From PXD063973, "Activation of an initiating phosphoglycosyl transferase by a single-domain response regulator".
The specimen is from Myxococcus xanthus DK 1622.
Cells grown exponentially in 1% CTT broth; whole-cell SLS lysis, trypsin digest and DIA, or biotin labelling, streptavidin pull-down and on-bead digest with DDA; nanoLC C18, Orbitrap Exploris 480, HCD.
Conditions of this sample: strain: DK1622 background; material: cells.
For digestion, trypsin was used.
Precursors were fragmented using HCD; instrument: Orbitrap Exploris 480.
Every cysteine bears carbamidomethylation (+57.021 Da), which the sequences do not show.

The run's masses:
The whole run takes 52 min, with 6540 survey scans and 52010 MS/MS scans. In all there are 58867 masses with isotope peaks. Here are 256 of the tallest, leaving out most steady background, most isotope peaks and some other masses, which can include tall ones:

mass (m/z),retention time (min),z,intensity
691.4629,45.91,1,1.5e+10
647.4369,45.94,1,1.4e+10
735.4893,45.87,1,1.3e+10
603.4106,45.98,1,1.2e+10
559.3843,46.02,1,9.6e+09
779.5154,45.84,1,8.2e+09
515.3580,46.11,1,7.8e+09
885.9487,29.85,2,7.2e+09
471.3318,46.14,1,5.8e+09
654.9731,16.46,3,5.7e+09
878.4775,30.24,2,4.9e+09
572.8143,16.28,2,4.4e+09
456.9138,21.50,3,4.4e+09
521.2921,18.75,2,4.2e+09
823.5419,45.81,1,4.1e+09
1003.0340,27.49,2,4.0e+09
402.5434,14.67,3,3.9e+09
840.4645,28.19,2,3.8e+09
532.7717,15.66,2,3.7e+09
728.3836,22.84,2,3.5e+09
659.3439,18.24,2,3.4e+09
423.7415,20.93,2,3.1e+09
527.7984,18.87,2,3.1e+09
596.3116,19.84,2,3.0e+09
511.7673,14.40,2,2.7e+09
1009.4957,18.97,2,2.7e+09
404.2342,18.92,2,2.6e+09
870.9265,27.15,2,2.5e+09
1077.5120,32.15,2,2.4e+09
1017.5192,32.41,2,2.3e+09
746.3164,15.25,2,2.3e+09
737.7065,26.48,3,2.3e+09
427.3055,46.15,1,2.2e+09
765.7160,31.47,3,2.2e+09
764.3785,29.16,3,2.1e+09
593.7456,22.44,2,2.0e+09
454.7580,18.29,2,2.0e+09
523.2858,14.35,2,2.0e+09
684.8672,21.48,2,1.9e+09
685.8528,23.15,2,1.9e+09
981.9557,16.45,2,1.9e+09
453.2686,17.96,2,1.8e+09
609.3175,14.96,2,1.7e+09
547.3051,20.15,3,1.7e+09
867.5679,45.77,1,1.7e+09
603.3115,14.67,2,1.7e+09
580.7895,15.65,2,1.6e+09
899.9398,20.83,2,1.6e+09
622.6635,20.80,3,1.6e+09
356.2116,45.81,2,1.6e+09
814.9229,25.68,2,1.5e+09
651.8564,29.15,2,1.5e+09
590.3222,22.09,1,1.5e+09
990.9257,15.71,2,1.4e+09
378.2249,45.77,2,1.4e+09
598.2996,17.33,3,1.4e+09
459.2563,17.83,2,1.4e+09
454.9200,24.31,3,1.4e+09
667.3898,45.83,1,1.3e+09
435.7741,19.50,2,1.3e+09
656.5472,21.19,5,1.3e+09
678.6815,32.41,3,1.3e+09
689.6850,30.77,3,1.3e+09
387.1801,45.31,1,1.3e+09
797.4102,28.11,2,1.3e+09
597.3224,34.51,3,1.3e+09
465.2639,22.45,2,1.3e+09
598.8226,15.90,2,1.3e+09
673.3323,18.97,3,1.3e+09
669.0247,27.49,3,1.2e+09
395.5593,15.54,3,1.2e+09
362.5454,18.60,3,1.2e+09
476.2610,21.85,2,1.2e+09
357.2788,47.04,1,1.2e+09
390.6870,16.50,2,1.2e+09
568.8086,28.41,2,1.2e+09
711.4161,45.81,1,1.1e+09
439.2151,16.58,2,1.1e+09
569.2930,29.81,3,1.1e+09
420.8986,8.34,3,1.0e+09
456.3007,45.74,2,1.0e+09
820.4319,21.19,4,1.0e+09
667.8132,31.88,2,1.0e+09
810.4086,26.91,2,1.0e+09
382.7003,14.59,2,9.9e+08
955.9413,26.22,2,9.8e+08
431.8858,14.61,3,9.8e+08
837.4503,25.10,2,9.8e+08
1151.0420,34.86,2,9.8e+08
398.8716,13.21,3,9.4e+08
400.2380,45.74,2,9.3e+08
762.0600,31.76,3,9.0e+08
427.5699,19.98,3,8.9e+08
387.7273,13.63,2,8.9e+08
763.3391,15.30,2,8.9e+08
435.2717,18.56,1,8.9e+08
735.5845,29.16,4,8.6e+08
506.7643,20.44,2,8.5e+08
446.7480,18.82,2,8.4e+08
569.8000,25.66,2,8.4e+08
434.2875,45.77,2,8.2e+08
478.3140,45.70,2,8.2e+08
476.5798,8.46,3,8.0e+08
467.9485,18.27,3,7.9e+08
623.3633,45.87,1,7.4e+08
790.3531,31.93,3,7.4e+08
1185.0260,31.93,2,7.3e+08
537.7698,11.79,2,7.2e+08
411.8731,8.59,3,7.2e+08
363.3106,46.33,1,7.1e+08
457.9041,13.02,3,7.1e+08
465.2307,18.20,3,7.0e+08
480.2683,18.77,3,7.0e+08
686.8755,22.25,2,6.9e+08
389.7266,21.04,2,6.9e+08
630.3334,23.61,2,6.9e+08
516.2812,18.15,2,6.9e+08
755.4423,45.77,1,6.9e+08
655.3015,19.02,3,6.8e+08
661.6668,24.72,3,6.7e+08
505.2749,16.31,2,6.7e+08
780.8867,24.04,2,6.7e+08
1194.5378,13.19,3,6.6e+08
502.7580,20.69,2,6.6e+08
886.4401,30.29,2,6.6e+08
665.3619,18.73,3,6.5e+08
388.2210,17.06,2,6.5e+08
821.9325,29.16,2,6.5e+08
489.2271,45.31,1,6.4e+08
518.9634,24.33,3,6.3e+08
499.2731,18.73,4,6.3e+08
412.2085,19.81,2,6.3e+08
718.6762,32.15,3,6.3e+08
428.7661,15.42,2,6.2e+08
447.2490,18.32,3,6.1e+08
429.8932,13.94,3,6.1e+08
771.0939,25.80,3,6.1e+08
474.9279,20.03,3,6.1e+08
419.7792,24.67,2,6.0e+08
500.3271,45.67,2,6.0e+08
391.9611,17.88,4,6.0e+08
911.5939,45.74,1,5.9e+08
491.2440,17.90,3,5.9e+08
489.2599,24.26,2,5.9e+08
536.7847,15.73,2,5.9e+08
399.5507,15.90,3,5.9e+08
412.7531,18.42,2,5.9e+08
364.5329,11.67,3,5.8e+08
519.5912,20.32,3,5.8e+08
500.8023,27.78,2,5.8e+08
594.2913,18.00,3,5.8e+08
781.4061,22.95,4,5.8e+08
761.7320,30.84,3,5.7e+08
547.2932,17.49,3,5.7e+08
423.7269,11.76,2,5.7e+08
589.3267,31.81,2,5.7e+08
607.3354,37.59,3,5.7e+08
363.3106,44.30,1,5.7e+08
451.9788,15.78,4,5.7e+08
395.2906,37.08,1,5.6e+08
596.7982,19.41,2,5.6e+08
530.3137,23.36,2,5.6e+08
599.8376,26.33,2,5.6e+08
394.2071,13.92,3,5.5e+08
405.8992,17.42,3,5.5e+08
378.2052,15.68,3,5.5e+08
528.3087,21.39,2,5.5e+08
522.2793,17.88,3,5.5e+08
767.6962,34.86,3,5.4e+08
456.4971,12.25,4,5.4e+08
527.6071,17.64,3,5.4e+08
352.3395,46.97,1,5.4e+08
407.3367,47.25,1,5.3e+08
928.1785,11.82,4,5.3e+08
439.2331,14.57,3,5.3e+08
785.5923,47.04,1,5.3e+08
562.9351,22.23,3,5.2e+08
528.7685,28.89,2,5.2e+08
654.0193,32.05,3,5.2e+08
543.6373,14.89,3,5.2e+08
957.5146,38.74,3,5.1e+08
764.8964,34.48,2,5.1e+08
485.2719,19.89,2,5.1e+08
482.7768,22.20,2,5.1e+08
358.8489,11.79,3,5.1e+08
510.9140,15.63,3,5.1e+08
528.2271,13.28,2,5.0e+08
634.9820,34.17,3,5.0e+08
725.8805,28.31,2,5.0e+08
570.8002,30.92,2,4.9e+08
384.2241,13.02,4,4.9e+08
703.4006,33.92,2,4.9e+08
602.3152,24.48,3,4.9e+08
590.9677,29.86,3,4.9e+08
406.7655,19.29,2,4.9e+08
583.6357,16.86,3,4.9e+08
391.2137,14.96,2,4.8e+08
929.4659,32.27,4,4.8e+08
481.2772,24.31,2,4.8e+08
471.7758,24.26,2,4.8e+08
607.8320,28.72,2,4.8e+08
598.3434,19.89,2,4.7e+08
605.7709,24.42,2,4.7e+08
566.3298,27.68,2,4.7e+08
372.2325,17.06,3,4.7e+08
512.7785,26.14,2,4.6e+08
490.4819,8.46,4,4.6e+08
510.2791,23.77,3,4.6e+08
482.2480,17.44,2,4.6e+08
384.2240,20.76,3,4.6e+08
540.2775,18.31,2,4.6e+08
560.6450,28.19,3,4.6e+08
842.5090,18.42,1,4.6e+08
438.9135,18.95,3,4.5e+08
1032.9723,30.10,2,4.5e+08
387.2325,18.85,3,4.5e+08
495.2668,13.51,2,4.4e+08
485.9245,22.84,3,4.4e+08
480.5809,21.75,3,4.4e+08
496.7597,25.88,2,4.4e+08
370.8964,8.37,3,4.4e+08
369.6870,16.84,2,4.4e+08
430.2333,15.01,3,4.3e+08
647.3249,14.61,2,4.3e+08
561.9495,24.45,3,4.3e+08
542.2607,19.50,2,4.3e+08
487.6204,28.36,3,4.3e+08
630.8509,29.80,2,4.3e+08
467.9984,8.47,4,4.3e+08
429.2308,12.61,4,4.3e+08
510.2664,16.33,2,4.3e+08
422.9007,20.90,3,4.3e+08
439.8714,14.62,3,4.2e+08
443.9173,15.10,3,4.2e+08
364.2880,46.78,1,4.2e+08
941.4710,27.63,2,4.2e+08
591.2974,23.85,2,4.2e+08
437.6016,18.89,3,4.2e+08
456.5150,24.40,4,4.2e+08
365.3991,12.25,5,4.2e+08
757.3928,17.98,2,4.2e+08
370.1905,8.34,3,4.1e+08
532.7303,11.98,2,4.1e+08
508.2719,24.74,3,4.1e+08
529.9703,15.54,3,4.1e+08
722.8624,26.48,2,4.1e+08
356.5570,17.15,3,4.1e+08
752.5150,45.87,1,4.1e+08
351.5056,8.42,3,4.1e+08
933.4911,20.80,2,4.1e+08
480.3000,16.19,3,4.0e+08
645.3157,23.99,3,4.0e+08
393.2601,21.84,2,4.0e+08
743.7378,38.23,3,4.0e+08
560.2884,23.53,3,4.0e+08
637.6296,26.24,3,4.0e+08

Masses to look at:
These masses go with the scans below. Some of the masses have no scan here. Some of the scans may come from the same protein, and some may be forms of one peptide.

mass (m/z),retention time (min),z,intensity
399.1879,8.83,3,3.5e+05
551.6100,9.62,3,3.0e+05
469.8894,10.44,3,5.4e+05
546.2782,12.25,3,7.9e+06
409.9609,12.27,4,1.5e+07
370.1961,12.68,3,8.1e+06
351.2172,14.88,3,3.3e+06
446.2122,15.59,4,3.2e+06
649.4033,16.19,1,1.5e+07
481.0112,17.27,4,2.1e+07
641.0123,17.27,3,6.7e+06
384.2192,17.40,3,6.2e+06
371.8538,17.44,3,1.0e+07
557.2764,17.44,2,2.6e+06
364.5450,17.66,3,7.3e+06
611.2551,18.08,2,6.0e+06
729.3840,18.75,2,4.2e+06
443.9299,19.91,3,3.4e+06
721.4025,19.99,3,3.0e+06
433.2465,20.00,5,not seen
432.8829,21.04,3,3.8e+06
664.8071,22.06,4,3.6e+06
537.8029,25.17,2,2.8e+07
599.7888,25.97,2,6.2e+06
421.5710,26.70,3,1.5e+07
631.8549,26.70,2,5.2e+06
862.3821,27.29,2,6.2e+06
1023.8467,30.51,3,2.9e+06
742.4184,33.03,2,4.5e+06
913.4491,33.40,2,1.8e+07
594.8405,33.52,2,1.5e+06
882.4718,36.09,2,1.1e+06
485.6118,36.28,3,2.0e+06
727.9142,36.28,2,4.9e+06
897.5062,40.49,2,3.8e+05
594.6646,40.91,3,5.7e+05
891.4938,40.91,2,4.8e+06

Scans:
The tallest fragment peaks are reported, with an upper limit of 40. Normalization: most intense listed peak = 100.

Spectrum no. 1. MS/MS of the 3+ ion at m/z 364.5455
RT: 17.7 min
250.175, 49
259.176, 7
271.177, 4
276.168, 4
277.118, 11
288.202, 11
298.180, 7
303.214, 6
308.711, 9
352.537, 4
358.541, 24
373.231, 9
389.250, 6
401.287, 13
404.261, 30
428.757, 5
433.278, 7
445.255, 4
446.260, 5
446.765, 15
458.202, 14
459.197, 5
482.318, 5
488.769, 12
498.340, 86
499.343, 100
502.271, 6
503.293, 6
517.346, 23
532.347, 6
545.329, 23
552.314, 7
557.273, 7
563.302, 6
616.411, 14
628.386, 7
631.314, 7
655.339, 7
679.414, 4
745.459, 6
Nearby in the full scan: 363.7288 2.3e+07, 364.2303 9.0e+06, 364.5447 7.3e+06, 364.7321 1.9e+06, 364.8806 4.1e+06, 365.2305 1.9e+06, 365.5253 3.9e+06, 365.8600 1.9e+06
Interpretation: QAFEVLTKR, very high
Protein: Large ribosomal subunit protein uL4 (rplD, Q1D774)
Peak annotations: y4-H2O++ at 250.18; y4++ at 259.18; internal FE at 277.12; y7+++ at 298.18; y2+ at 303.21; y5++ at 308.71; parent-H2O+++ at 358.54; y6++ at 373.23; y3+ at 404.26; y7++ at 446.77; b4-H2O+ at 458.20; y4+ at 517.35; b5-H2O+ at 557.27; y5+ at 616.41; y6+ at 745.46

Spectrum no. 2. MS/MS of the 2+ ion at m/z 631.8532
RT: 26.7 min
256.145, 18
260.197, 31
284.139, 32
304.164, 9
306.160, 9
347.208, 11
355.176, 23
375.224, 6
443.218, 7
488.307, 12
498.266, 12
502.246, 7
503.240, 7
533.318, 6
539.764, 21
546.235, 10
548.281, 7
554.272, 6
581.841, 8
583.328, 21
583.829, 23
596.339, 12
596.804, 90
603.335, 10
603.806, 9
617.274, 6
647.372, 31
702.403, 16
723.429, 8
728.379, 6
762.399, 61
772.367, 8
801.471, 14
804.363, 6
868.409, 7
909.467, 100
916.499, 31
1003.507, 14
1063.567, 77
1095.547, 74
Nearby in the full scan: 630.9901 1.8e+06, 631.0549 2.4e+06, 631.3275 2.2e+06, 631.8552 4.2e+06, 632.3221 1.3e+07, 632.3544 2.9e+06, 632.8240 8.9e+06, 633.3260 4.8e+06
Interpretation: AKFDVVDLDLK, very high
Protein: Large ribosomal subunit protein uL4 (rplD, Q1D774)
Peak annotations: y2+ at 260.20; b3+ at 347.21; y3+ at 375.22; y4+ at 488.31; y10++ at 596.34; y5+ at 603.34; y6+ at 702.40; y7+ at 801.47; y8+ at 916.50; b9+ at 1003.51; y9+ at 1063.57
Probable second peptide in the scan: APWFDGGATLTK, charge 2, m/z 632.32; its peaks: b3+ at 355.18; b4+ at 502.25; b5+ at 617.27; y7+ at 647.37; y8+ at 762.40; y9+ at 909.47; y10+ at 1095.55

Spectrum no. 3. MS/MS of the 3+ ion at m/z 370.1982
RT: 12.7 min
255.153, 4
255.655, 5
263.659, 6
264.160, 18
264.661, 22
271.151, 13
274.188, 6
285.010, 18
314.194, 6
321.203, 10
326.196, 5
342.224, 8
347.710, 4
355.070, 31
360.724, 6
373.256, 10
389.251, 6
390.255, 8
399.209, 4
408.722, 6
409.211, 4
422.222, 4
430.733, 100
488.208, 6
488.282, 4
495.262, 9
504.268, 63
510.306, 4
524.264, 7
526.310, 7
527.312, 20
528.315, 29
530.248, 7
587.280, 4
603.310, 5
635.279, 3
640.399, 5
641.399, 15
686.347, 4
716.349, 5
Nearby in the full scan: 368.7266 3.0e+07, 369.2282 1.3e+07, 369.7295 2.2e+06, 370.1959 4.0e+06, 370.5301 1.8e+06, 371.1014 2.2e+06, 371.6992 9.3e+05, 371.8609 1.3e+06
Interpretation: TFTRDDVVR, very high
Protein: Peptidase, M16 (Pitrilysin) family (MXAN_3713, Q1D624)
Peak annotations: y2+ at 274.19; y3+ at 373.26; y7-NH3++ at 422.22; y7++ at 430.73; internal TRDD at 488.21; y4+ at 488.28; y8-H2O++ at 495.26; y8++ at 504.27; y5+ at 603.31

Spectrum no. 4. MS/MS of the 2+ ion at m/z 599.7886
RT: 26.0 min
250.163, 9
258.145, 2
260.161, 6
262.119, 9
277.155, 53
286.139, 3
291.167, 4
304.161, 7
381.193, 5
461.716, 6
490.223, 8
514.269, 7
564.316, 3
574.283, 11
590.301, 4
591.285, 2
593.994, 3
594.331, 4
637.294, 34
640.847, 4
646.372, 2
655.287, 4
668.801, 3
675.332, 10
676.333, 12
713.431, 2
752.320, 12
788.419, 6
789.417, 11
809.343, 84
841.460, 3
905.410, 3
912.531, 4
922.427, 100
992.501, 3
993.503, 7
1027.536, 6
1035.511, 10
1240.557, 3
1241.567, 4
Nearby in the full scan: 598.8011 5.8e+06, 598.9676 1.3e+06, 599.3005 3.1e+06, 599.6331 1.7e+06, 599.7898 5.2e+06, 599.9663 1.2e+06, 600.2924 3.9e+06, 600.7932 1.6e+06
Interpretation: YLIGDFGEER, very high
Protein: Amidophosphoribosyltransferase (purF, Q1DDB0)
Peak annotations: b2+ at 277.16; internal IGD at 286.14; y2+ at 304.16; y8++ at 461.72; y4+ at 490.22; y5+ at 637.29; y6+ at 752.32; y7+ at 809.34; y8+ at 922.43; y9+ at 1035.51
Probable second peptide in the scan: GFGFITPADGSK, charge 2, m/z 598.80; its peaks: b3+ at 262.12; y3+ at 291.17; y6+ at 574.28; y7+ at 675.33; y8+ at 788.42; y10+ at 992.50

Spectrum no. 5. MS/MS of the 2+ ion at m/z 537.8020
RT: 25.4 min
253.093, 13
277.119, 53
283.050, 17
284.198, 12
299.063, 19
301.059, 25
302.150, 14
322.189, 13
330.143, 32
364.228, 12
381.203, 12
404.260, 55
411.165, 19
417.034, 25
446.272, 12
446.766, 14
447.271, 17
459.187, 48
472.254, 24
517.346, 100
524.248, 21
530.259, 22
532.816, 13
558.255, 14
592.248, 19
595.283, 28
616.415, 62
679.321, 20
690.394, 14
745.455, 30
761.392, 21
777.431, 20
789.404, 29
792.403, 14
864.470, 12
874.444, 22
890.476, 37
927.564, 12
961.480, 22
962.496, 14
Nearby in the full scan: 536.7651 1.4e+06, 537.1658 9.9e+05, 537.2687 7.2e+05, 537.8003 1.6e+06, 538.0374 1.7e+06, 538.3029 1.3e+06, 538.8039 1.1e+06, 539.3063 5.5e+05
Relative to scan 1, this peptide measures about 17.03 Da lighter. The peaks in common include scan 1's y3+, y4+, y5+, y6+ and y7++.
Interpretation: [-17.0265]-QAFEVLTKR, very high
Protein: Large ribosomal subunit protein uL4 (rplD, Q1D774)
Peak annotations: a3+ at 302.15; b3+ at 330.14; y6-H2O++ at 364.23; y3+ at 404.26; y7++ at 446.77; b4+ at 459.19; y4+ at 517.35; a5+ at 530.26; b5+ at 558.26; y5+ at 616.42; y6+ at 745.46
Probable second peptide in the scan: SHADLAPYIDHTLLKPEAR, charge 4, m/z 537.54; its peaks: b4+ at 411.17; y4+ at 472.25; b5+ at 524.25; b6+ at 595.28; y8+ at 927.56

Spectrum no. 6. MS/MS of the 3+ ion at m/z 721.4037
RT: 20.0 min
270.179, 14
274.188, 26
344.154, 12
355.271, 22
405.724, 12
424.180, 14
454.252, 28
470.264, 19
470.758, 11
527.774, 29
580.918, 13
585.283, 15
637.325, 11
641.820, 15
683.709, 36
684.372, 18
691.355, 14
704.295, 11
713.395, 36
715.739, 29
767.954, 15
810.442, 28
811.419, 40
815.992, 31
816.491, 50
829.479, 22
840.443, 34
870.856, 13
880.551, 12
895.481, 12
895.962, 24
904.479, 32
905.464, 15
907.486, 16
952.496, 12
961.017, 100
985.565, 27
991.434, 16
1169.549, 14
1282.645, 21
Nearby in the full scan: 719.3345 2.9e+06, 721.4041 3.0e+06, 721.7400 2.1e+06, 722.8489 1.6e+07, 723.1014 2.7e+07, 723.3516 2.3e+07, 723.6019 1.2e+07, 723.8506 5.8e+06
Interpretation: LKLQNALVIDDKGNTNLHR, very high
Protein: Large ribosomal subunit protein uL4 (rplD, Q1D774)
Peak annotations: b3+ at 355.27; y8++ at 470.26; y9++ at 527.77; y10++ at 585.28; y11++ at 641.82; y18+++ at 683.71; y12++ at 691.36; parent-NH3+++ at 715.74; y7+ at 811.42; y15++ at 840.44; b8+ at 880.55; y16-H2O++ at 895.48; y16-NH3++ at 895.96; y16++ at 904.48; y17-NH3++ at 952.50; y17++ at 961.02; y10+ at 1169.55; y11+ at 1282.65

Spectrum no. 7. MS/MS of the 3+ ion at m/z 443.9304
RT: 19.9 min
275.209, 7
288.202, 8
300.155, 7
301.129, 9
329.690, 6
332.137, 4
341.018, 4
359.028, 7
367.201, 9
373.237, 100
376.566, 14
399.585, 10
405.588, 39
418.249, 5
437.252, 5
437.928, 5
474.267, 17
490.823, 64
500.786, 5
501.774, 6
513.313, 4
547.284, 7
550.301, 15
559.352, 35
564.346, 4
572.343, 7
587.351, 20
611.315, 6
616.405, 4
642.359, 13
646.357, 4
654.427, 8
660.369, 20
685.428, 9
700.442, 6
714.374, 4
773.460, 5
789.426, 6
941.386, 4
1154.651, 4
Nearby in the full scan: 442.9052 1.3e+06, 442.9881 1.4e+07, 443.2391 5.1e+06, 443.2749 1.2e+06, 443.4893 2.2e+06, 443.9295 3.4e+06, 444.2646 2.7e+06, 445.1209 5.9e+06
Interpretation: DPHGIRPLVLGR, moderate
Protein: Amidophosphoribosyltransferase (purF, Q1DDB0), if the peptide is right
Peak annotations: b3-H2O+ at 332.14; y10+++ at 373.24; y11+++ at 405.59; parent-H2O+++ at 437.93; y9++ at 490.82; y10++ at 559.35; y6+ at 654.43

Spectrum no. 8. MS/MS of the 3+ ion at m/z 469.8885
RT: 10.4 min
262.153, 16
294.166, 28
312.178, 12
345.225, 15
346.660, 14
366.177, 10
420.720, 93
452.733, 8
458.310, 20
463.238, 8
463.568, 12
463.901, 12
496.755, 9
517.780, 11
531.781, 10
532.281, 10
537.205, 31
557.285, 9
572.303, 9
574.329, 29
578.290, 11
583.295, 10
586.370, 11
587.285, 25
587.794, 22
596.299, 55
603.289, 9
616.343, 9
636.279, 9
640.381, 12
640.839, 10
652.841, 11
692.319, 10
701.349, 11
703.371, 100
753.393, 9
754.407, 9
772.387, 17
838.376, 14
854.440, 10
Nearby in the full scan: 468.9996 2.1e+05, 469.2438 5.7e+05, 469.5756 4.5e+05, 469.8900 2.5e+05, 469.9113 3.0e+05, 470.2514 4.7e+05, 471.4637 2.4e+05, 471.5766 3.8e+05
Interpretation: KGTEGVEAVCDSR, high
Protein: histidine kinase (MXAN_3812, Q1D5S9)
Peak annotations: y2+ at 262.15; y4+ at 537.21; b6+ at 572.30; y5+ at 636.28; b7+ at 701.35; b8+ at 772.39; b9-NH3+ at 854.44

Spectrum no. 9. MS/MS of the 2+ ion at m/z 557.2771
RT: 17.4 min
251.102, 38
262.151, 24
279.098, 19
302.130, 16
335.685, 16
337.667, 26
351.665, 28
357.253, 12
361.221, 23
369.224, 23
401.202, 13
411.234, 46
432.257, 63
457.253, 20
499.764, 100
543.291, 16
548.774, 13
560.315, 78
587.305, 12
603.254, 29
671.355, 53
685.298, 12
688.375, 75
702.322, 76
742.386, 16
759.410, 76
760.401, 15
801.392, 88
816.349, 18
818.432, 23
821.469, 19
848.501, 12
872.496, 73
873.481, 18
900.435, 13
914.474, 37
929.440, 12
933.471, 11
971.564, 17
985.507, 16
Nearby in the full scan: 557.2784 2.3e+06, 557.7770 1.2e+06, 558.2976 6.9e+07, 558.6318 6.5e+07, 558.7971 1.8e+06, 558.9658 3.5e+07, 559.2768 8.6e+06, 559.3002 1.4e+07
Interpretation: DYFYRPPR, high
Protein: Large ribosomal subunit protein uL4 (rplD, Q1D774)
Peak annotations: a2+ at 251.10; b2+ at 279.10; y3+ at 369.22; y7++ at 499.76; parent-NH3++ at 548.77; y5-NH3+ at 671.36; y6-NH3+ at 818.43

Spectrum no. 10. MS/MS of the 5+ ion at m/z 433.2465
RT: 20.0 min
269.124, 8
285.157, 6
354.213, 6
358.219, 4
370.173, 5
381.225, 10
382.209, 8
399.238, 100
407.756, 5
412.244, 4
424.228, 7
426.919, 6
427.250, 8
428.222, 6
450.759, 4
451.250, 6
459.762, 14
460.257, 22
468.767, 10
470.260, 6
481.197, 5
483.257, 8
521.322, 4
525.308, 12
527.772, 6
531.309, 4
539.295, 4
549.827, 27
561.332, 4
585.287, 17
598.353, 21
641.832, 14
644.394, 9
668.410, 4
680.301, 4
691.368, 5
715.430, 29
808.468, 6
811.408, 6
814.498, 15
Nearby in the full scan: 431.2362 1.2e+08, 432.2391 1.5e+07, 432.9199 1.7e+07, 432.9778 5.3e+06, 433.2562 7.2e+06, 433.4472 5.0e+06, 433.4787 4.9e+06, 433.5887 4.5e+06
Same neutral mass as scan 6, in a different charge state and at about the same time. Shared peaks include scan 6's y7+, y8++, y9++, y10++, y11++ and y12++.
Interpretation: LKLQNALVIDDKGNTNLHR, high
Protein: Large ribosomal subunit protein uL4 (rplD, Q1D774)
Peak annotations: y11+++ at 428.22; y8++ at 470.26; y9++ at 527.77; y4+ at 539.30; y10++ at 585.29; y11++ at 641.83; b6+ at 668.41; y12++ at 691.37; y7+ at 811.41
Probable second peptide in the scan: TPGNIVAIRPMK, charge 3, m/z 432.92; its peaks: b4+ at 370.17; b5+ at 483.26; y4+ at 531.31; y5+ at 644.39; y6+ at 715.43; y7+ at 814.50

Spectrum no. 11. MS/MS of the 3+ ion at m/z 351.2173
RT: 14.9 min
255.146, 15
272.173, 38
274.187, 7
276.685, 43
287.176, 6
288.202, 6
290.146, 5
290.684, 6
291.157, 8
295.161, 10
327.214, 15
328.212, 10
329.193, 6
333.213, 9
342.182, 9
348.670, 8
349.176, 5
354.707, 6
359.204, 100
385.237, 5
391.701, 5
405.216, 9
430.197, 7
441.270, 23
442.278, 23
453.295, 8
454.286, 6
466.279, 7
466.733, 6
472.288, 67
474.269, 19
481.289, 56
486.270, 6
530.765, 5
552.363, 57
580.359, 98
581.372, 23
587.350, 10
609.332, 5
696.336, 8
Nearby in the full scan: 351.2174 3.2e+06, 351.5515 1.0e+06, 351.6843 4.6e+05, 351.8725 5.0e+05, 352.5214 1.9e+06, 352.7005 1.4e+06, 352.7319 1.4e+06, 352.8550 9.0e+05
Interpretation: GIRPGVISPR, very high
Protein: Methionine aminopeptidase (map, Q1CWM6)
Peak annotations: y2-NH3+ at 255.15; y2+ at 272.17; b6++ at 290.68; b3+ at 327.21; y3-NH3+ at 342.18; y7-NH3++ at 354.71; y3+ at 359.20; y8++ at 441.27; a5+ at 453.30; y4+ at 472.29; b5+ at 481.29; a6+ at 552.36; b6+ at 580.36

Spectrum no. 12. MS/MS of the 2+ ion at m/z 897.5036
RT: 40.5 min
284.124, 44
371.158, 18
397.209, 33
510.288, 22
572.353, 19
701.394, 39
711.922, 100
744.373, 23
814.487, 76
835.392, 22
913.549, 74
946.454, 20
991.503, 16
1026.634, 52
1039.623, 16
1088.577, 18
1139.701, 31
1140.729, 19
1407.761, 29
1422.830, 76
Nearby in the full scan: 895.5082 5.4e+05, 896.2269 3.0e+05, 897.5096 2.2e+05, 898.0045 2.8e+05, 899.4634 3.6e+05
Interpretation: ELEPGELLVIENGLLR, high
Protein: Amidophosphoribosyltransferase (purF, Q1DDB0)
Peak annotations: internal EPG at 284.12; internal LEPG at 397.21; y5+ at 572.35; y6+ at 701.39; y13++ at 711.92; y7+ at 814.49; y8+ at 913.55; y9+ at 1026.63; y13+ at 1422.83

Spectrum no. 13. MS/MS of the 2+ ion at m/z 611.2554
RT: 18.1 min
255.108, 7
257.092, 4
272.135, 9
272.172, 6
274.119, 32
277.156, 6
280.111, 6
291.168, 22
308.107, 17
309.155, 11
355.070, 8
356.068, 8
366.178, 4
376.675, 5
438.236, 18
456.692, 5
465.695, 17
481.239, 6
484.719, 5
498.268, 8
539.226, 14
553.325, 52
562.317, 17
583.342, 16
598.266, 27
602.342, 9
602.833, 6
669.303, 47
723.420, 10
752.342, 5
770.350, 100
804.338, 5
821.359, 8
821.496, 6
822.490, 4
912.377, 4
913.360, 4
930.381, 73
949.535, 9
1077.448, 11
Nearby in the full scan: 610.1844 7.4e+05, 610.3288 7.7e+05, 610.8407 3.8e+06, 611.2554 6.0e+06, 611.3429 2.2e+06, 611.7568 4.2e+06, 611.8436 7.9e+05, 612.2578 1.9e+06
Interpretation: GSFCTACFSGK, very high
Protein: Amidophosphoribosyltransferase (purF, Q1DDB0)
Peak annotations: b3-H2O+ at 274.12; internal FC-CO at 280.11; y3+ at 291.17; internal FC at 308.11; y7-H2O++ at 376.68; y4+ at 438.24; y8-H2O++ at 456.69; y8++ at 465.70; y9++ at 539.23; y5+ at 598.27; y6+ at 669.30; y7-H2O+ at 752.34; y7+ at 770.35; y8-H2O+ at 912.38; y8-NH3+ at 913.36; y8+ at 930.38; y9+ at 1077.45

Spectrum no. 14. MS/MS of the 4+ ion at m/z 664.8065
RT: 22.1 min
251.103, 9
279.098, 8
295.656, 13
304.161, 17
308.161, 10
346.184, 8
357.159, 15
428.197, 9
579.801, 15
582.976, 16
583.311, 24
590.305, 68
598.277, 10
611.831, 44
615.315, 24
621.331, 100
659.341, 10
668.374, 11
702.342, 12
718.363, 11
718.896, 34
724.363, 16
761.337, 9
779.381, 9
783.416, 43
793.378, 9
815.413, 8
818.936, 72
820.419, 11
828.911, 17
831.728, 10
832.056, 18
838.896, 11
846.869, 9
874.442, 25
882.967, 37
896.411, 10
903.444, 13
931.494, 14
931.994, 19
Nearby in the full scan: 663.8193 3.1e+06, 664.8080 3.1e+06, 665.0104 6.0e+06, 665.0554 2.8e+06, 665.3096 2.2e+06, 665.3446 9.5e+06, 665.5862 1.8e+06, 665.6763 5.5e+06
Interpretation: YDAQHAFFNDTRPEVYSPDNAAK, high
Protein: Dienelactone hydrolase family protein (MXAN_6883, Q1CX75)
Peak annotations: a2+ at 251.10; b2+ at 279.10; y6++ at 308.16; y6-NH3+ at 598.28; y6+ at 615.32; y7+ at 702.34; y13++ at 724.36; y21+++ at 793.38; y22+++ at 831.73; y22+++ isotope at 832.06; y15++ at 838.90; b14++ at 846.87; b15++ at 896.41

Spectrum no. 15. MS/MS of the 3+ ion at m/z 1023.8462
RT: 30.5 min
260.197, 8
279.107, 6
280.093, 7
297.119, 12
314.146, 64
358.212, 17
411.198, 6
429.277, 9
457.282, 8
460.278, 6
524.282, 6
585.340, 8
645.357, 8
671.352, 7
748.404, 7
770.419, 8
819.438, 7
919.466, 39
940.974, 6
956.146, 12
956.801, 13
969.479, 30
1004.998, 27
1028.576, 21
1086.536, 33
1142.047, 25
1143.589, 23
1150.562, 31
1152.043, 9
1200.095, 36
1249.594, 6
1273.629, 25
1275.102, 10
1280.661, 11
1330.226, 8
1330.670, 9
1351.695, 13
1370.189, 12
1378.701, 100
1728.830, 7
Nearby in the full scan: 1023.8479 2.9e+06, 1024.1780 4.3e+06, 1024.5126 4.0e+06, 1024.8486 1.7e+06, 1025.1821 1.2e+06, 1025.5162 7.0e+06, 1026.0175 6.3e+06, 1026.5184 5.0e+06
Interpretation: NAQPLFVQYAGGQCAIAHN[+0.9840]GNLVNAAELK, very high
Protein: Amidophosphoribosyltransferase (purF, Q1DDB0)
Peak annotations: y2+ at 260.20; b3-NH3+ at 297.12; b3+ at 314.15; internal PLF at 358.21; b4+ at 411.20; internal PLFV at 457.28; y4+ at 460.28; b5+ at 524.28; internal PLFVQ at 585.34; y6+ at 645.36; b6+ at 671.35; internal PLFVQY at 748.40; b7+ at 770.42; y26+++ at 919.47; y18++ at 940.97; y19++ at 969.48; y20++ at 1005.00; y10+ at 1028.58; y21++ at 1086.54; y22-NH3++ at 1142.05; y11+ at 1143.59; y22++ at 1150.56; y23++ at 1200.10; y24++ at 1273.63; y12+ at 1280.66; y13+ at 1351.70; y26-NH3++ at 1370.19; y26++ at 1378.70

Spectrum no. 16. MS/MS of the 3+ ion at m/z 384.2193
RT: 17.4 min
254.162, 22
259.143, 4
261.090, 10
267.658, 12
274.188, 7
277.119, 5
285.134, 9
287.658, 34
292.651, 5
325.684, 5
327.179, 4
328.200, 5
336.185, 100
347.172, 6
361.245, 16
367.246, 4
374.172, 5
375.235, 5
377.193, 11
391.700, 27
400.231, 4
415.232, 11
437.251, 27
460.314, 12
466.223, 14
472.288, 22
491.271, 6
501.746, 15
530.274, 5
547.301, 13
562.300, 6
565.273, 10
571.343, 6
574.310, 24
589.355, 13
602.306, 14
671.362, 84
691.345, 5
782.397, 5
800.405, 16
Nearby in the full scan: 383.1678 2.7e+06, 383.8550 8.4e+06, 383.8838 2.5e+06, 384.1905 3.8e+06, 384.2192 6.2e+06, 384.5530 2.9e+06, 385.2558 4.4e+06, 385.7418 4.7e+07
Interpretation: SKQAFEVLTK, high
Protein: Large ribosomal subunit protein uL4 (rplD, Q1D774)
Peak annotations: y3+ at 361.25; b4+ at 415.23; y4+ at 460.31; b5+ at 562.30; y5-H2O+ at 571.34; y5+ at 589.36; b6+ at 691.35

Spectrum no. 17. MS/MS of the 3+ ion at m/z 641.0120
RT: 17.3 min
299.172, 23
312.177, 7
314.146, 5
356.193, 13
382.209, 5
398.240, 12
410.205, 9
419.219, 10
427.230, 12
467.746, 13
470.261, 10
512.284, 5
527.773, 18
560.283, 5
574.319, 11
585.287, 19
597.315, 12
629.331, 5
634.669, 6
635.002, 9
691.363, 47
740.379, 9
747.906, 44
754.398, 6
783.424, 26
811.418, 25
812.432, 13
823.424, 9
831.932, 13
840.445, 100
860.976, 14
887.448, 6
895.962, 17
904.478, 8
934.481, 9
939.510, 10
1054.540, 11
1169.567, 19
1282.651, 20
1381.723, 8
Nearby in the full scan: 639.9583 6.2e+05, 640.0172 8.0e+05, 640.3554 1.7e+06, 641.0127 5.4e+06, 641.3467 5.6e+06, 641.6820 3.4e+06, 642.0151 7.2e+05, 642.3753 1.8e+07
Relative to scan 6, this peptide measures about 241.18 Da lighter. The peaks in common include scan 6's y8++, y9++, y10+, y10++, y11+, y12++, y15++ and y16++.
Interpretation: LQNALVIDDKGNTNLHR, very high
Protein: Large ribosomal subunit protein uL4 (rplD, Q1D774)
Peak annotations: internal NAL at 299.17; y2+ at 312.18; internal QNA at 314.15; b3+ at 356.19; internal NALV at 398.24; b4-NH3+ at 410.21; b4+ at 427.23; y8++ at 470.26; y9++ at 527.77; y10++ at 585.29; y12++ at 691.36; b14-NH3++ at 740.38; y13++ at 747.91; y6+ at 754.40; y14++ at 783.42; y7+ at 811.42; y15-NH3++ at 831.93; y15++ at 840.45; y16-NH3++ at 895.96; y16++ at 904.48; y8+ at 939.51; y9+ at 1054.54; y10+ at 1169.57; y11+ at 1282.65; y12+ at 1381.72

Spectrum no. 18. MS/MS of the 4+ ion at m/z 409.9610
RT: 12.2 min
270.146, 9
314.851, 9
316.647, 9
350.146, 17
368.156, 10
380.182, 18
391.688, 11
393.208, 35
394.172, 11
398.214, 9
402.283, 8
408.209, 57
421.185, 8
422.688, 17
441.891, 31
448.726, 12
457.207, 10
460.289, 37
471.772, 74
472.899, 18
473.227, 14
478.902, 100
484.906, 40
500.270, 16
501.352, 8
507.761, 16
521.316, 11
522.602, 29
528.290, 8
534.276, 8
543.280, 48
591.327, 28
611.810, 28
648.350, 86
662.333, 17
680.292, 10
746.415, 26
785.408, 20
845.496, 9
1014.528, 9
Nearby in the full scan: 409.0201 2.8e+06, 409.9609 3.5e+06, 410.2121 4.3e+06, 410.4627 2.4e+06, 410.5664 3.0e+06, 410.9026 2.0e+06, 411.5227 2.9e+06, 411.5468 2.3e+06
Interpretation: AIETHATQHGMSVVR, very high
Protein: Methionine aminopeptidase (map, Q1CWM6)
Peak annotations: internal ETH-H2O at 350.15; internal ETH at 368.16; y7++ at 393.21; y11+++ at 408.21; y12+++ at 441.89; y8-NH3++ at 448.73; y4+ at 460.29; y13+++ at 484.91; y9++ at 507.76; y14+++ at 522.60; y10++ at 543.28; y5+ at 591.33; y11++ at 611.81; y6+ at 648.35; y12++ at 662.33; y7+ at 785.41

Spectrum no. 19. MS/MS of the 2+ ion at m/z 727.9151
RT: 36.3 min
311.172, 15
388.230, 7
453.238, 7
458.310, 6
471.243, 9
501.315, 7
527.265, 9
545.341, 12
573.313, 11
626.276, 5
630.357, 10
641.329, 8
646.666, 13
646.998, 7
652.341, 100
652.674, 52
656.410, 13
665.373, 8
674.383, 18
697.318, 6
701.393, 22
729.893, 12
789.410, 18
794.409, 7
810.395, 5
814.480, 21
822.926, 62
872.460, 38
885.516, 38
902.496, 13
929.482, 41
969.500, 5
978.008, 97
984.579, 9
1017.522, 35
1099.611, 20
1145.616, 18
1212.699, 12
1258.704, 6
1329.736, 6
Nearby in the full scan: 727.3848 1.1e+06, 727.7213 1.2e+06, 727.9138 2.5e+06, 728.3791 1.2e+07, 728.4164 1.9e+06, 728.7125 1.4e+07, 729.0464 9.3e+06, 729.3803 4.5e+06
Interpretation: EIIDVALAEIGGVR, very high
Protein: Peptidase, M16 (Pitrilysin) family (MXAN_3713, Q1D624)
Peak annotations: y4+ at 388.23; b4-H2O+ at 453.24; b4+ at 471.24; y5+ at 501.32; y6+ at 630.36; y7+ at 701.39; y8+ at 814.48; y9+ at 885.52; y10+ at 984.58; y11+ at 1099.61; y12+ at 1212.70
Probable second peptide in the scan: DIPNVGEEALKDLDESGIIR, charge 3, m/z 728.38; its peaks: y4+ at 458.31; y5+ at 545.34; y6+ at 674.38; y7+ at 789.41; y8+ at 902.50; y9+ at 1017.52; y10+ at 1145.62; y11+ at 1258.70; y12+ at 1329.74

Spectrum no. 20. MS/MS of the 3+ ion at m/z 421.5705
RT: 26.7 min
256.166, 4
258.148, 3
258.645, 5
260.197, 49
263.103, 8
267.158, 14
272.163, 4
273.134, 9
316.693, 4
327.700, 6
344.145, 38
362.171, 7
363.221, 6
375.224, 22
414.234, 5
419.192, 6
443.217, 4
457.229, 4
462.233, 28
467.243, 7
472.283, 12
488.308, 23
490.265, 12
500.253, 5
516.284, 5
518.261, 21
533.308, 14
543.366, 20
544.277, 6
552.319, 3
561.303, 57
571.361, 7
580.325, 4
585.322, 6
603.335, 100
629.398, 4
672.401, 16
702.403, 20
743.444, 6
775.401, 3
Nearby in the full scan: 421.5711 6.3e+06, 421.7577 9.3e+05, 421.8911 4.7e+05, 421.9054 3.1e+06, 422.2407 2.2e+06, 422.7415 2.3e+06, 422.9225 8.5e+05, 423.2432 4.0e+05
Same neutral mass as scan 2, at another charge and at about the same time. The peaks in common include that scan's y2+, y3+, y4+, y5+ and y6+.
Interpretation: AKFDVVDLDLK, very high
Protein: Large ribosomal subunit protein uL4 (rplD, Q1D774)
Peak annotations: y2+ at 260.20; internal FD at 263.10; internal DLD at 344.15; internal FDV at 362.17; y3+ at 375.22; internal VDLD at 443.22; internal DLDL at 457.23; b4+ at 462.23; y4+ at 488.31; internal KFDV at 490.27; a5+ at 533.31; b5-NH3+ at 544.28; b5+ at 561.30; y5-H2O+ at 585.32; y5+ at 603.34; y6+ at 702.40; b7+ at 775.40

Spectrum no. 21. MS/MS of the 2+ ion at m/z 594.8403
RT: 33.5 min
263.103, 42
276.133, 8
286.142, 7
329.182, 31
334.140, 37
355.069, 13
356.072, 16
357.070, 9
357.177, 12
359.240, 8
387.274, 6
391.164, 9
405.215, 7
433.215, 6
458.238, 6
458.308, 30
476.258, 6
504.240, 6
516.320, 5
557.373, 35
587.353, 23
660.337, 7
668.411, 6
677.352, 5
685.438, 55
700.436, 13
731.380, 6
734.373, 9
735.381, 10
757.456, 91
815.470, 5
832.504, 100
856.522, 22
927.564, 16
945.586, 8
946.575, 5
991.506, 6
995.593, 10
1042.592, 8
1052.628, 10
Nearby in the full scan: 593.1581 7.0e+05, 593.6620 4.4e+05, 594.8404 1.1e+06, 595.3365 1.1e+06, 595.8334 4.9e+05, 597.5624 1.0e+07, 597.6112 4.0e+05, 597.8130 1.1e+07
Interpretation: AGDIFQVVLAR, very high
Protein: Anthranilate synthase, component I (MXAN_6072, Q1CZG6)
Peak annotations: internal GDI at 286.14; a4+ at 329.18; b4+ at 357.18; y3+ at 359.24; y4+ at 458.31; b5+ at 504.24; y5+ at 557.37; y6-NH3+ at 668.41; y6+ at 685.44; b7+ at 731.38; y7-NH3+ at 815.47; y7+ at 832.50; y8+ at 945.59; y9-H2O+ at 1042.59
Probable second peptide in the scan: FDAVGLAELVR, charge 2, m/z 595.33; its peaks: b2+ at 263.10; b3+ at 334.14; y3+ at 387.27; y5+ at 587.35; y6+ at 700.44; y7+ at 757.46; y8+ at 856.52; y9+ at 927.56

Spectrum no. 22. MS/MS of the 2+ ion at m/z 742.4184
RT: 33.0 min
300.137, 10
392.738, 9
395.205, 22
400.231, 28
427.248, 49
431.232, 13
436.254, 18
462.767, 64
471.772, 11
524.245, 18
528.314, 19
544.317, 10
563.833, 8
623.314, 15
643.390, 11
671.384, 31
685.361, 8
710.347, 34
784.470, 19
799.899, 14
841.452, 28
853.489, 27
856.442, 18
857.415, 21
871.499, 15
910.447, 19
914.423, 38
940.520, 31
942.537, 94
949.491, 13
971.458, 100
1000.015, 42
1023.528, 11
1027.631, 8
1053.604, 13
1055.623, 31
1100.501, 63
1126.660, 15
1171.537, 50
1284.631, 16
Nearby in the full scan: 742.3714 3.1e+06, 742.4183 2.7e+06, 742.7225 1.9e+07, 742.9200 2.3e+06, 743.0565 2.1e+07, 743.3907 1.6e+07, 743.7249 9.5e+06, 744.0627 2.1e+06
Interpretation: VSMLIVVGAVDPQR, high
Protein: Peptidase, M16 (Pitrilysin) family (MXAN_3713, Q1D624)
Peak annotations: b3-H2O+ at 300.14; y3+ at 400.23; b4+ at 431.23; b5+ at 544.32; b6+ at 643.39; y6+ at 685.36; y8+ at 841.45; y9+ at 940.52; y10+ at 1053.60
Probable second peptide in the scan: RVQTSVLSALAEGGFSVEGYR, charge 3, m/z 742.72; its peaks: y3+ at 395.21; y4+ at 524.25; y5+ at 623.31; b6+ at 671.38; y6+ at 710.35; b7+ at 784.47; y7+ at 857.42; b8+ at 871.50; b9+ at 942.54; y9+ at 971.46; b10+ at 1055.62; y10+ at 1100.50; b11+ at 1126.66; y11+ at 1171.54

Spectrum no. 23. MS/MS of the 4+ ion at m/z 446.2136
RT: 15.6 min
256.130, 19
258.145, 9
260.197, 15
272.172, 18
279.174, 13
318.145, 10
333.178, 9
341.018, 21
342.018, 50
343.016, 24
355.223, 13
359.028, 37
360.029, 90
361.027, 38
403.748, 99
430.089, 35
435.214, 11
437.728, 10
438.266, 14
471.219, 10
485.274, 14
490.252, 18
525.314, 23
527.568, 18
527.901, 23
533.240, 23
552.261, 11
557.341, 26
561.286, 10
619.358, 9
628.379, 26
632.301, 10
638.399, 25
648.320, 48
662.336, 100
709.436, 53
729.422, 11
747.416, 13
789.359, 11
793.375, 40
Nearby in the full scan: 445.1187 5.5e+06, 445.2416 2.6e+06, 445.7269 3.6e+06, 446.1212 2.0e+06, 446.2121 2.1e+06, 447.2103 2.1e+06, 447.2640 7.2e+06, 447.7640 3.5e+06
Interpretation: ALWGNHPYGHDVGGSSK, high
Protein: Peptidase, M16 (Pitrilysin) family (MXAN_3713, Q1D624)
Peak annotations: y5+ at 435.21; y14+++ at 471.22; y15+++ at 533.24; y11++ at 552.26; y7-NH3+ at 632.30

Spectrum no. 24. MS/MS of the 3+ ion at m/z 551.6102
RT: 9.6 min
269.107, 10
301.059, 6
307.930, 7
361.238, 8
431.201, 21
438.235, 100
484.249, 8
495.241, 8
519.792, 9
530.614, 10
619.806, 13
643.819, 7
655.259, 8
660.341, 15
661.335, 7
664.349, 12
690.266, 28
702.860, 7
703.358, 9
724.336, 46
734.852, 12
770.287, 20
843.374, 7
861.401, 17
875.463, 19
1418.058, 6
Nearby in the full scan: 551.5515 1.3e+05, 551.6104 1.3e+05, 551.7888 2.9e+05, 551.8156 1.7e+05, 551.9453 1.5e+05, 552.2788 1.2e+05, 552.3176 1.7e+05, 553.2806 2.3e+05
Interpretation: AIETHATQHGM[+15.9949]SVVR, low
Protein: Methionine aminopeptidase (map, Q1CWM6), if the peptide is right
Peak annotations: b9++ at 495.24; y11++ at 619.81; y12-H2O++ at 661.34; y6+ at 664.35; y13++ at 734.85

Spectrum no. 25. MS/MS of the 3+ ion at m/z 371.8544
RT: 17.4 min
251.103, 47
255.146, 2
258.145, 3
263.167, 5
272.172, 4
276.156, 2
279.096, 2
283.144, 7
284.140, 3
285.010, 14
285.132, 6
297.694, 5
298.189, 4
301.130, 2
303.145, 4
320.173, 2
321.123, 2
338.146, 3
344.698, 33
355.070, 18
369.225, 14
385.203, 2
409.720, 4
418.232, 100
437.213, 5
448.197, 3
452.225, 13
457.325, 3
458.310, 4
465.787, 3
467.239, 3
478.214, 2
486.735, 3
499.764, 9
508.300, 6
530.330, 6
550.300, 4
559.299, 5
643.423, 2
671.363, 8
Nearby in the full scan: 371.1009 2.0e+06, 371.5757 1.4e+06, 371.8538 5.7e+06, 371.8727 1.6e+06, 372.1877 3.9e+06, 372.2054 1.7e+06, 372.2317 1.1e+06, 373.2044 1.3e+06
Same neutral mass as scan 9, in a different charge state and at about the same time. Recurring here: scan 9's b2+, y3+ and y7++.
Interpretation: DYFYRPPR, very high
Protein: Large ribosomal subunit protein uL4 (rplD, Q1D774)
Peak annotations: a2+ at 251.10; y2-NH3+ at 255.15; y4++ at 263.17; y2+ at 272.17; b2+ at 279.10; internal YR at 320.17; y5++ at 344.70; y3+ at 369.23; y6-NH3++ at 409.72; y6++ at 418.23; internal FYR at 467.24; y7++ at 499.76; y4-NH3+ at 508.30; y5-NH3+ at 671.36

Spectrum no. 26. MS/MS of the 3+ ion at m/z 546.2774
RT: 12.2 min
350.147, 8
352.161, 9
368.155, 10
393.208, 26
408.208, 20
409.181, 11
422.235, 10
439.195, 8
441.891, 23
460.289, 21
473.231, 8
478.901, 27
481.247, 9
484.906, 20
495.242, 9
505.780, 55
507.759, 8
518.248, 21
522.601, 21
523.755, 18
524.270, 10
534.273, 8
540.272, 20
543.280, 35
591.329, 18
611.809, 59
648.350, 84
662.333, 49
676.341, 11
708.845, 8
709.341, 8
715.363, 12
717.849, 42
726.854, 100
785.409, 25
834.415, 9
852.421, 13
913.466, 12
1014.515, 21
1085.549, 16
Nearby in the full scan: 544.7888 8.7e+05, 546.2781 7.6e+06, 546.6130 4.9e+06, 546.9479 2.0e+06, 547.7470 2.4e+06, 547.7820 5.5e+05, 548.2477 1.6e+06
Same neutral mass as scan 18, in a different charge state and at about the same time. The peaks in common include that scan's y7++, y9++, y10++, y11++, y12++, y12+++, y13+++ and y14+++.
Interpretation: AIETHATQHGMSVVR, very high
Protein: Methionine aminopeptidase (map, Q1CWM6)
Peak annotations: internal ETH-H2O at 350.15; internal ETH at 368.16; y7++ at 393.21; internal ETHA at 439.20; y12+++ at 441.89; y4+ at 460.29; y13+++ at 484.91; b9++ at 495.24; y9++ at 507.76; y14+++ at 522.60; b10++ at 523.76; parent-H2O+++ at 540.27; y10++ at 543.28; y5+ at 591.33; y11++ at 611.81; y6+ at 648.35; y12++ at 662.33; y13-H2O++ at 717.85; y13++ at 726.85; y7+ at 785.41; b8-H2O+ at 834.42; b8+ at 852.42; y8+ at 913.47; y9+ at 1014.52; y10+ at 1085.55

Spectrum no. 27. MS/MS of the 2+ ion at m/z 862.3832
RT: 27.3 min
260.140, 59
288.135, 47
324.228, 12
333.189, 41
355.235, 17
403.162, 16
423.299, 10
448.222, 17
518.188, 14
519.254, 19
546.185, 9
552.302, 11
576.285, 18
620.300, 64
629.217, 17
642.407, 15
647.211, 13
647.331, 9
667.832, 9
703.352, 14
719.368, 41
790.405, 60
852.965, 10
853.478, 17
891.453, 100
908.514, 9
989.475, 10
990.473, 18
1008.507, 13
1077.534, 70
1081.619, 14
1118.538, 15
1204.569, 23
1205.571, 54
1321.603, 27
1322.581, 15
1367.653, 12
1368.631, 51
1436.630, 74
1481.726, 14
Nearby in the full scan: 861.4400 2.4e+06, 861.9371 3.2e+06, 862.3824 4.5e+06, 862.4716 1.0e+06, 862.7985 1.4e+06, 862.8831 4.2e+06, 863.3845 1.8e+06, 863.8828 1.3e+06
Interpretation: TWDDEWTAVTADGTR, very high
Protein: Methionine aminopeptidase (map, Q1CWM6)
Peak annotations: a2+ at 260.14; b2+ at 288.14; y3+ at 333.19; b3+ at 403.16; b4+ at 518.19; y5+ at 519.25; internal WDDE at 546.19; y6+ at 620.30; b5-H2O+ at 629.22; y7+ at 719.37; y8+ at 790.41; y9+ at 891.45; y10+ at 1077.53; y12+ at 1321.60; y13+ at 1436.63
Probable second peptide in the scan: AAVLYSQNDLAGAWSR, charge 2, m/z 861.44; its peaks: b4+ at 355.24; y5+ at 576.29; y6+ at 647.33; y9+ at 989.48; y11+ at 1204.57

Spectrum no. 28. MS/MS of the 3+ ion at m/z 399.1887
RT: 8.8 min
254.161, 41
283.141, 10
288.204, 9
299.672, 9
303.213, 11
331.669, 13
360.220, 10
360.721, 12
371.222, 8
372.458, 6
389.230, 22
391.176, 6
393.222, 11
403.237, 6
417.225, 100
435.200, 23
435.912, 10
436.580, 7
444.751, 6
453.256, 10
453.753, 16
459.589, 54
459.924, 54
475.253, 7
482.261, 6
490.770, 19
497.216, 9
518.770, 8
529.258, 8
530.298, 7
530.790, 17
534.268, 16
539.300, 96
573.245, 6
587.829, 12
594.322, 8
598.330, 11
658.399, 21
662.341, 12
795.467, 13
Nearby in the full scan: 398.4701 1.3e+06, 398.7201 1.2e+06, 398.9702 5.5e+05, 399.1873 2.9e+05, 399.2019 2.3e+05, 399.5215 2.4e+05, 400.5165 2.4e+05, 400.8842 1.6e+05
Interpretation: AIETHATQHGM, low
Protein: Methionine aminopeptidase (map, Q1CWM6), if the peptide is right
Peak annotations: y7++ at 391.18; y9-H2O++ at 497.22; b5-H2O+ at 534.27; y5+ at 573.25

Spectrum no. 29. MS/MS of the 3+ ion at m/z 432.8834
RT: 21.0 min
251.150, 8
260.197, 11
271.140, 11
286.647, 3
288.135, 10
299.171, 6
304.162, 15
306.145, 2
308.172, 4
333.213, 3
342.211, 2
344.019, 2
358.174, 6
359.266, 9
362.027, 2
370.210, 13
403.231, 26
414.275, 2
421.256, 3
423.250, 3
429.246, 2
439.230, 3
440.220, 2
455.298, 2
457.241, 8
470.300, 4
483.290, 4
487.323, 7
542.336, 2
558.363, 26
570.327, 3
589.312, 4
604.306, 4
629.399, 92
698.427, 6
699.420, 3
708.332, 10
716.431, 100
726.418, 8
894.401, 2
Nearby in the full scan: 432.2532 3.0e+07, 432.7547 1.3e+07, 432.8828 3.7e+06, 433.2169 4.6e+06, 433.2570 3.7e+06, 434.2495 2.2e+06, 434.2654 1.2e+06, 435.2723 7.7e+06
Interpretation: LHGLGDDWVER, very high
Protein: Peptidase, M16 (Pitrilysin) family (MXAN_3713, Q1D624)
Peak annotations: b2+ at 251.15; y4-NH3++ at 286.65; y2+ at 304.16; b3+ at 308.17; y3+ at 403.23; b4+ at 421.26; y4+ at 589.31; b7+ at 708.33

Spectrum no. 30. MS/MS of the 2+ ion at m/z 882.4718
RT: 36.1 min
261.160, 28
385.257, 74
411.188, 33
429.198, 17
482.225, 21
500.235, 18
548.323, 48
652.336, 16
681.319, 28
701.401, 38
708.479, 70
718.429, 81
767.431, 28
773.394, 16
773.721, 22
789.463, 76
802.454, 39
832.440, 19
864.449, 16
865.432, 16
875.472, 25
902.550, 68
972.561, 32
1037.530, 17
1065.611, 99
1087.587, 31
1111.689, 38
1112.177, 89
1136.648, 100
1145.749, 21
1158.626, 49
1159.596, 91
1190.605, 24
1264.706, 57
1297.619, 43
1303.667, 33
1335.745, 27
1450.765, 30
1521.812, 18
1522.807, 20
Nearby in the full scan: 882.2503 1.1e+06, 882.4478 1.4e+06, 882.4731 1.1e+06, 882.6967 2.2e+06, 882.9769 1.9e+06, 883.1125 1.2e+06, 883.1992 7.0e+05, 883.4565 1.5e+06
Interpretation: ELADAQAYLAGLYPLR, very high
Protein: Peptidase, M16 (Pitrilysin) family (MXAN_3713, Q1D624)
Peak annotations: y3+ at 385.26; b4-H2O+ at 411.19; b4+ at 429.20; b5-H2O+ at 482.23; b5+ at 500.24; y4+ at 548.32; b7-H2O+ at 681.32; y6-NH3+ at 701.40; y6+ at 718.43; y7+ at 789.46; y8+ at 902.55; y9+ at 1065.61; y10+ at 1136.65; y11+ at 1264.71; y12+ at 1335.75; y13+ at 1450.77; y14+ at 1521.81; y14+ isotope at 1522.81
Probable second peptide in the scan: FLDGDNIETQYHETIYTLTIADGLTGINNKR, charge 4, m/z 882.19; its peaks: b2+ at 261.16; y7+ at 802.45; y9+ at 972.56; y10+ at 1087.59; y11+ at 1158.63

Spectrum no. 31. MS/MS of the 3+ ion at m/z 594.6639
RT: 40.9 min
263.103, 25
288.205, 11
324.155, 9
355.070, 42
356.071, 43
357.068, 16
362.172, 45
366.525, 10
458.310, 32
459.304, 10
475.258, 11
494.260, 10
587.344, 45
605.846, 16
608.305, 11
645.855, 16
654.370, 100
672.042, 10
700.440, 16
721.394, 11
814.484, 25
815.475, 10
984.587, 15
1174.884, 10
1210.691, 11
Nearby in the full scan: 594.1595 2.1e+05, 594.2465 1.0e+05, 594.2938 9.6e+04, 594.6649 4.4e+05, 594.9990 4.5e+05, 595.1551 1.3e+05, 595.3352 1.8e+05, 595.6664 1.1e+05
Interpretation: FDVLPPEGLNLEAVLR, very high
Protein: Large ribosomal subunit protein uL4 (rplD, Q1D774)
Peak annotations: b2+ at 263.10; y2+ at 288.21; internal PPE at 324.16; b3+ at 362.17; y4+ at 458.31; b4+ at 475.26; internal PPEGL at 494.26; y5+ at 587.34; y11++ at 605.85; internal PPEGLN at 608.31; y12-NH3++ at 645.86; y12++ at 654.37; y6+ at 700.44; y7+ at 814.48; y9+ at 984.59; y11+ at 1210.69

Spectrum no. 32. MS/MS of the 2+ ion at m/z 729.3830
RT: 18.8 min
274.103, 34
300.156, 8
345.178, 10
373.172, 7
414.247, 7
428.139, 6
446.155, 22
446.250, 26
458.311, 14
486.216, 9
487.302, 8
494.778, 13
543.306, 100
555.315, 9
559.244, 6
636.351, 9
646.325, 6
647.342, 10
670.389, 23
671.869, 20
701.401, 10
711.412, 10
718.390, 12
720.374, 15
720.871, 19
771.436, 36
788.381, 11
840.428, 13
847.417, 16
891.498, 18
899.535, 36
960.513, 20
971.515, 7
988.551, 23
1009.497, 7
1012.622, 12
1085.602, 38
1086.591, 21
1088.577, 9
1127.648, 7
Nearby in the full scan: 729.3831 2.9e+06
Interpretation: DAGSDIKTPDVIAR, very high
Protein: Methionine aminopeptidase (map, Q1CWM6)
Peak annotations: internal GSDI at 373.17; b5-H2O+ at 428.14; b5+ at 446.16; y4+ at 458.31; b6+ at 559.24; y12++ at 636.35; y6+ at 670.39; y13++ at 671.87; parent-H2O++ at 720.37; parent-NH3++ at 720.87; y7+ at 771.44; b8+ at 788.38; y8+ at 899.54; y9+ at 1012.62; y10+ at 1127.65

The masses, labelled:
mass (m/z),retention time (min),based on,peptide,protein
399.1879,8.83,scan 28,AIETHATQHGM (uncertain),"map, if the peptide is right"
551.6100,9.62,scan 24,AIETHATQHGM[+15.9949]SVVR (uncertain),"map, if the peptide is right"
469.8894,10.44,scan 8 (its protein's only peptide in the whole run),KGTEGVEAVCDSR,histidine kinase (Q1D5S9) (rests on one peptide)
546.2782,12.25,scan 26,AIETHATQHGMSVVR,map
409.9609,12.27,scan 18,AIETHATQHGMSVVR,map
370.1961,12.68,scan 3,TFTRDDVVR,"Peptidase, M16 (Pitrilysin) family (Q1D624)"
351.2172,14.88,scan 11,GIRPGVISPR,map
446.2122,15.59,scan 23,ALWGNHPYGHDVGGSSK,"Peptidase, M16 (Pitrilysin) family (Q1D624)"
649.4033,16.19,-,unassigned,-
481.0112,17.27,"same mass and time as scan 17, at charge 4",LQNALVIDDKGNTNLHR,rplD
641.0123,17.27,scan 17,LQNALVIDDKGNTNLHR,rplD
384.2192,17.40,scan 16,SKQAFEVLTK,rplD
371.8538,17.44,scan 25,DYFYRPPR,rplD
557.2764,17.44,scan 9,DYFYRPPR,rplD
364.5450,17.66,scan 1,QAFEVLTKR,rplD
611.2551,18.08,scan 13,GSFCTACFSGK,purF
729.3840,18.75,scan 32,DAGSDIKTPDVIAR,map
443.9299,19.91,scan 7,DPHGIRPLVLGR (uncertain),"purF, if the peptide is right"
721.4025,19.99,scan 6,LKLQNALVIDDKGNTNLHR,rplD
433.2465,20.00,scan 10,LKLQNALVIDDKGNTNLHR,rplD
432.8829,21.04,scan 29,LHGLGDDWVER,"Peptidase, M16 (Pitrilysin) family (Q1D624)"
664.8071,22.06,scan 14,YDAQHAFFNDTRPEVYSPDNAAK,Dienelactone hydrolase family protein (Q1CX75)
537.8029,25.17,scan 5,[-17.0265]-QAFEVLTKR,rplD
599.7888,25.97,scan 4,YLIGDFGEER,purF
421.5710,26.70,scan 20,AKFDVVDLDLK,rplD
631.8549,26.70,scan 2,AKFDVVDLDLK,rplD
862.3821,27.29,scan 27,TWDDEWTAVTADGTR,map
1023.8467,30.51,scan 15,NAQPLFVQYAGGQCAIAHN[+0.9840]GNLVNAAELK,purF
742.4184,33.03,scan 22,VSMLIVVGAVDPQR,"Peptidase, M16 (Pitrilysin) family (Q1D624)"
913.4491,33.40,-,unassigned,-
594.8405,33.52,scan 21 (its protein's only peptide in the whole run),AGDIFQVVLAR,"Anthranilate synthase, component I (Q1CZG6) (rests on one peptide)"
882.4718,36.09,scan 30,ELADAQAYLAGLYPLR,"Peptidase, M16 (Pitrilysin) family (Q1D624)"
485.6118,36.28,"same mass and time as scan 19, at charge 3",EIIDVALAEIGGVR,"Peptidase, M16 (Pitrilysin) family (Q1D624)"
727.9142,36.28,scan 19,EIIDVALAEIGGVR,"Peptidase, M16 (Pitrilysin) family (Q1D624)"
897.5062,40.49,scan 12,ELEPGELLVIENGLLR,purF
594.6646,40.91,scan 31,FDVLPPEGLNLEAVLR,rplD
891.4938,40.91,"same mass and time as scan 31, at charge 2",FDVLPPEGLNLEAVLR,rplD

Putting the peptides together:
- Scans 1, 2, 5, 6, 9, 10, 16, 17, 20, 25 and 31: 7 peptides of Large ribosomal subunit protein uL4 (rplD, Q1D774). These scans cover residues 2-12, 96-103, 136-165 and 173-188 of its 207 residues.
- Scans 3, 19, 22, 23, 29 and 30: 6 peptides of Peptidase, M16 (Pitrilysin) family (MXAN_3713, Q1D624). These scans cover residues 191-207, 211-219, 229-242, 361-374, 382-397 and 413-423 of its 479 residues.
- Scans 4, 12, 13 and 15: 4 peptides of Amidophosphoribosyltransferase (purF, Q1DDB0). These scans cover residues 100-128, 225-240 and 450-470 of its 478 residues. Scan 7 may belong here too.
- Scans 11, 18, 26, 27 and 32: 4 peptides of Methionine aminopeptidase (map, Q1CWM6). These scans cover residues 51-60, 82-95, 232-246 and 296-310 of its 331 residues. Scans 24 and 28 may belong here too.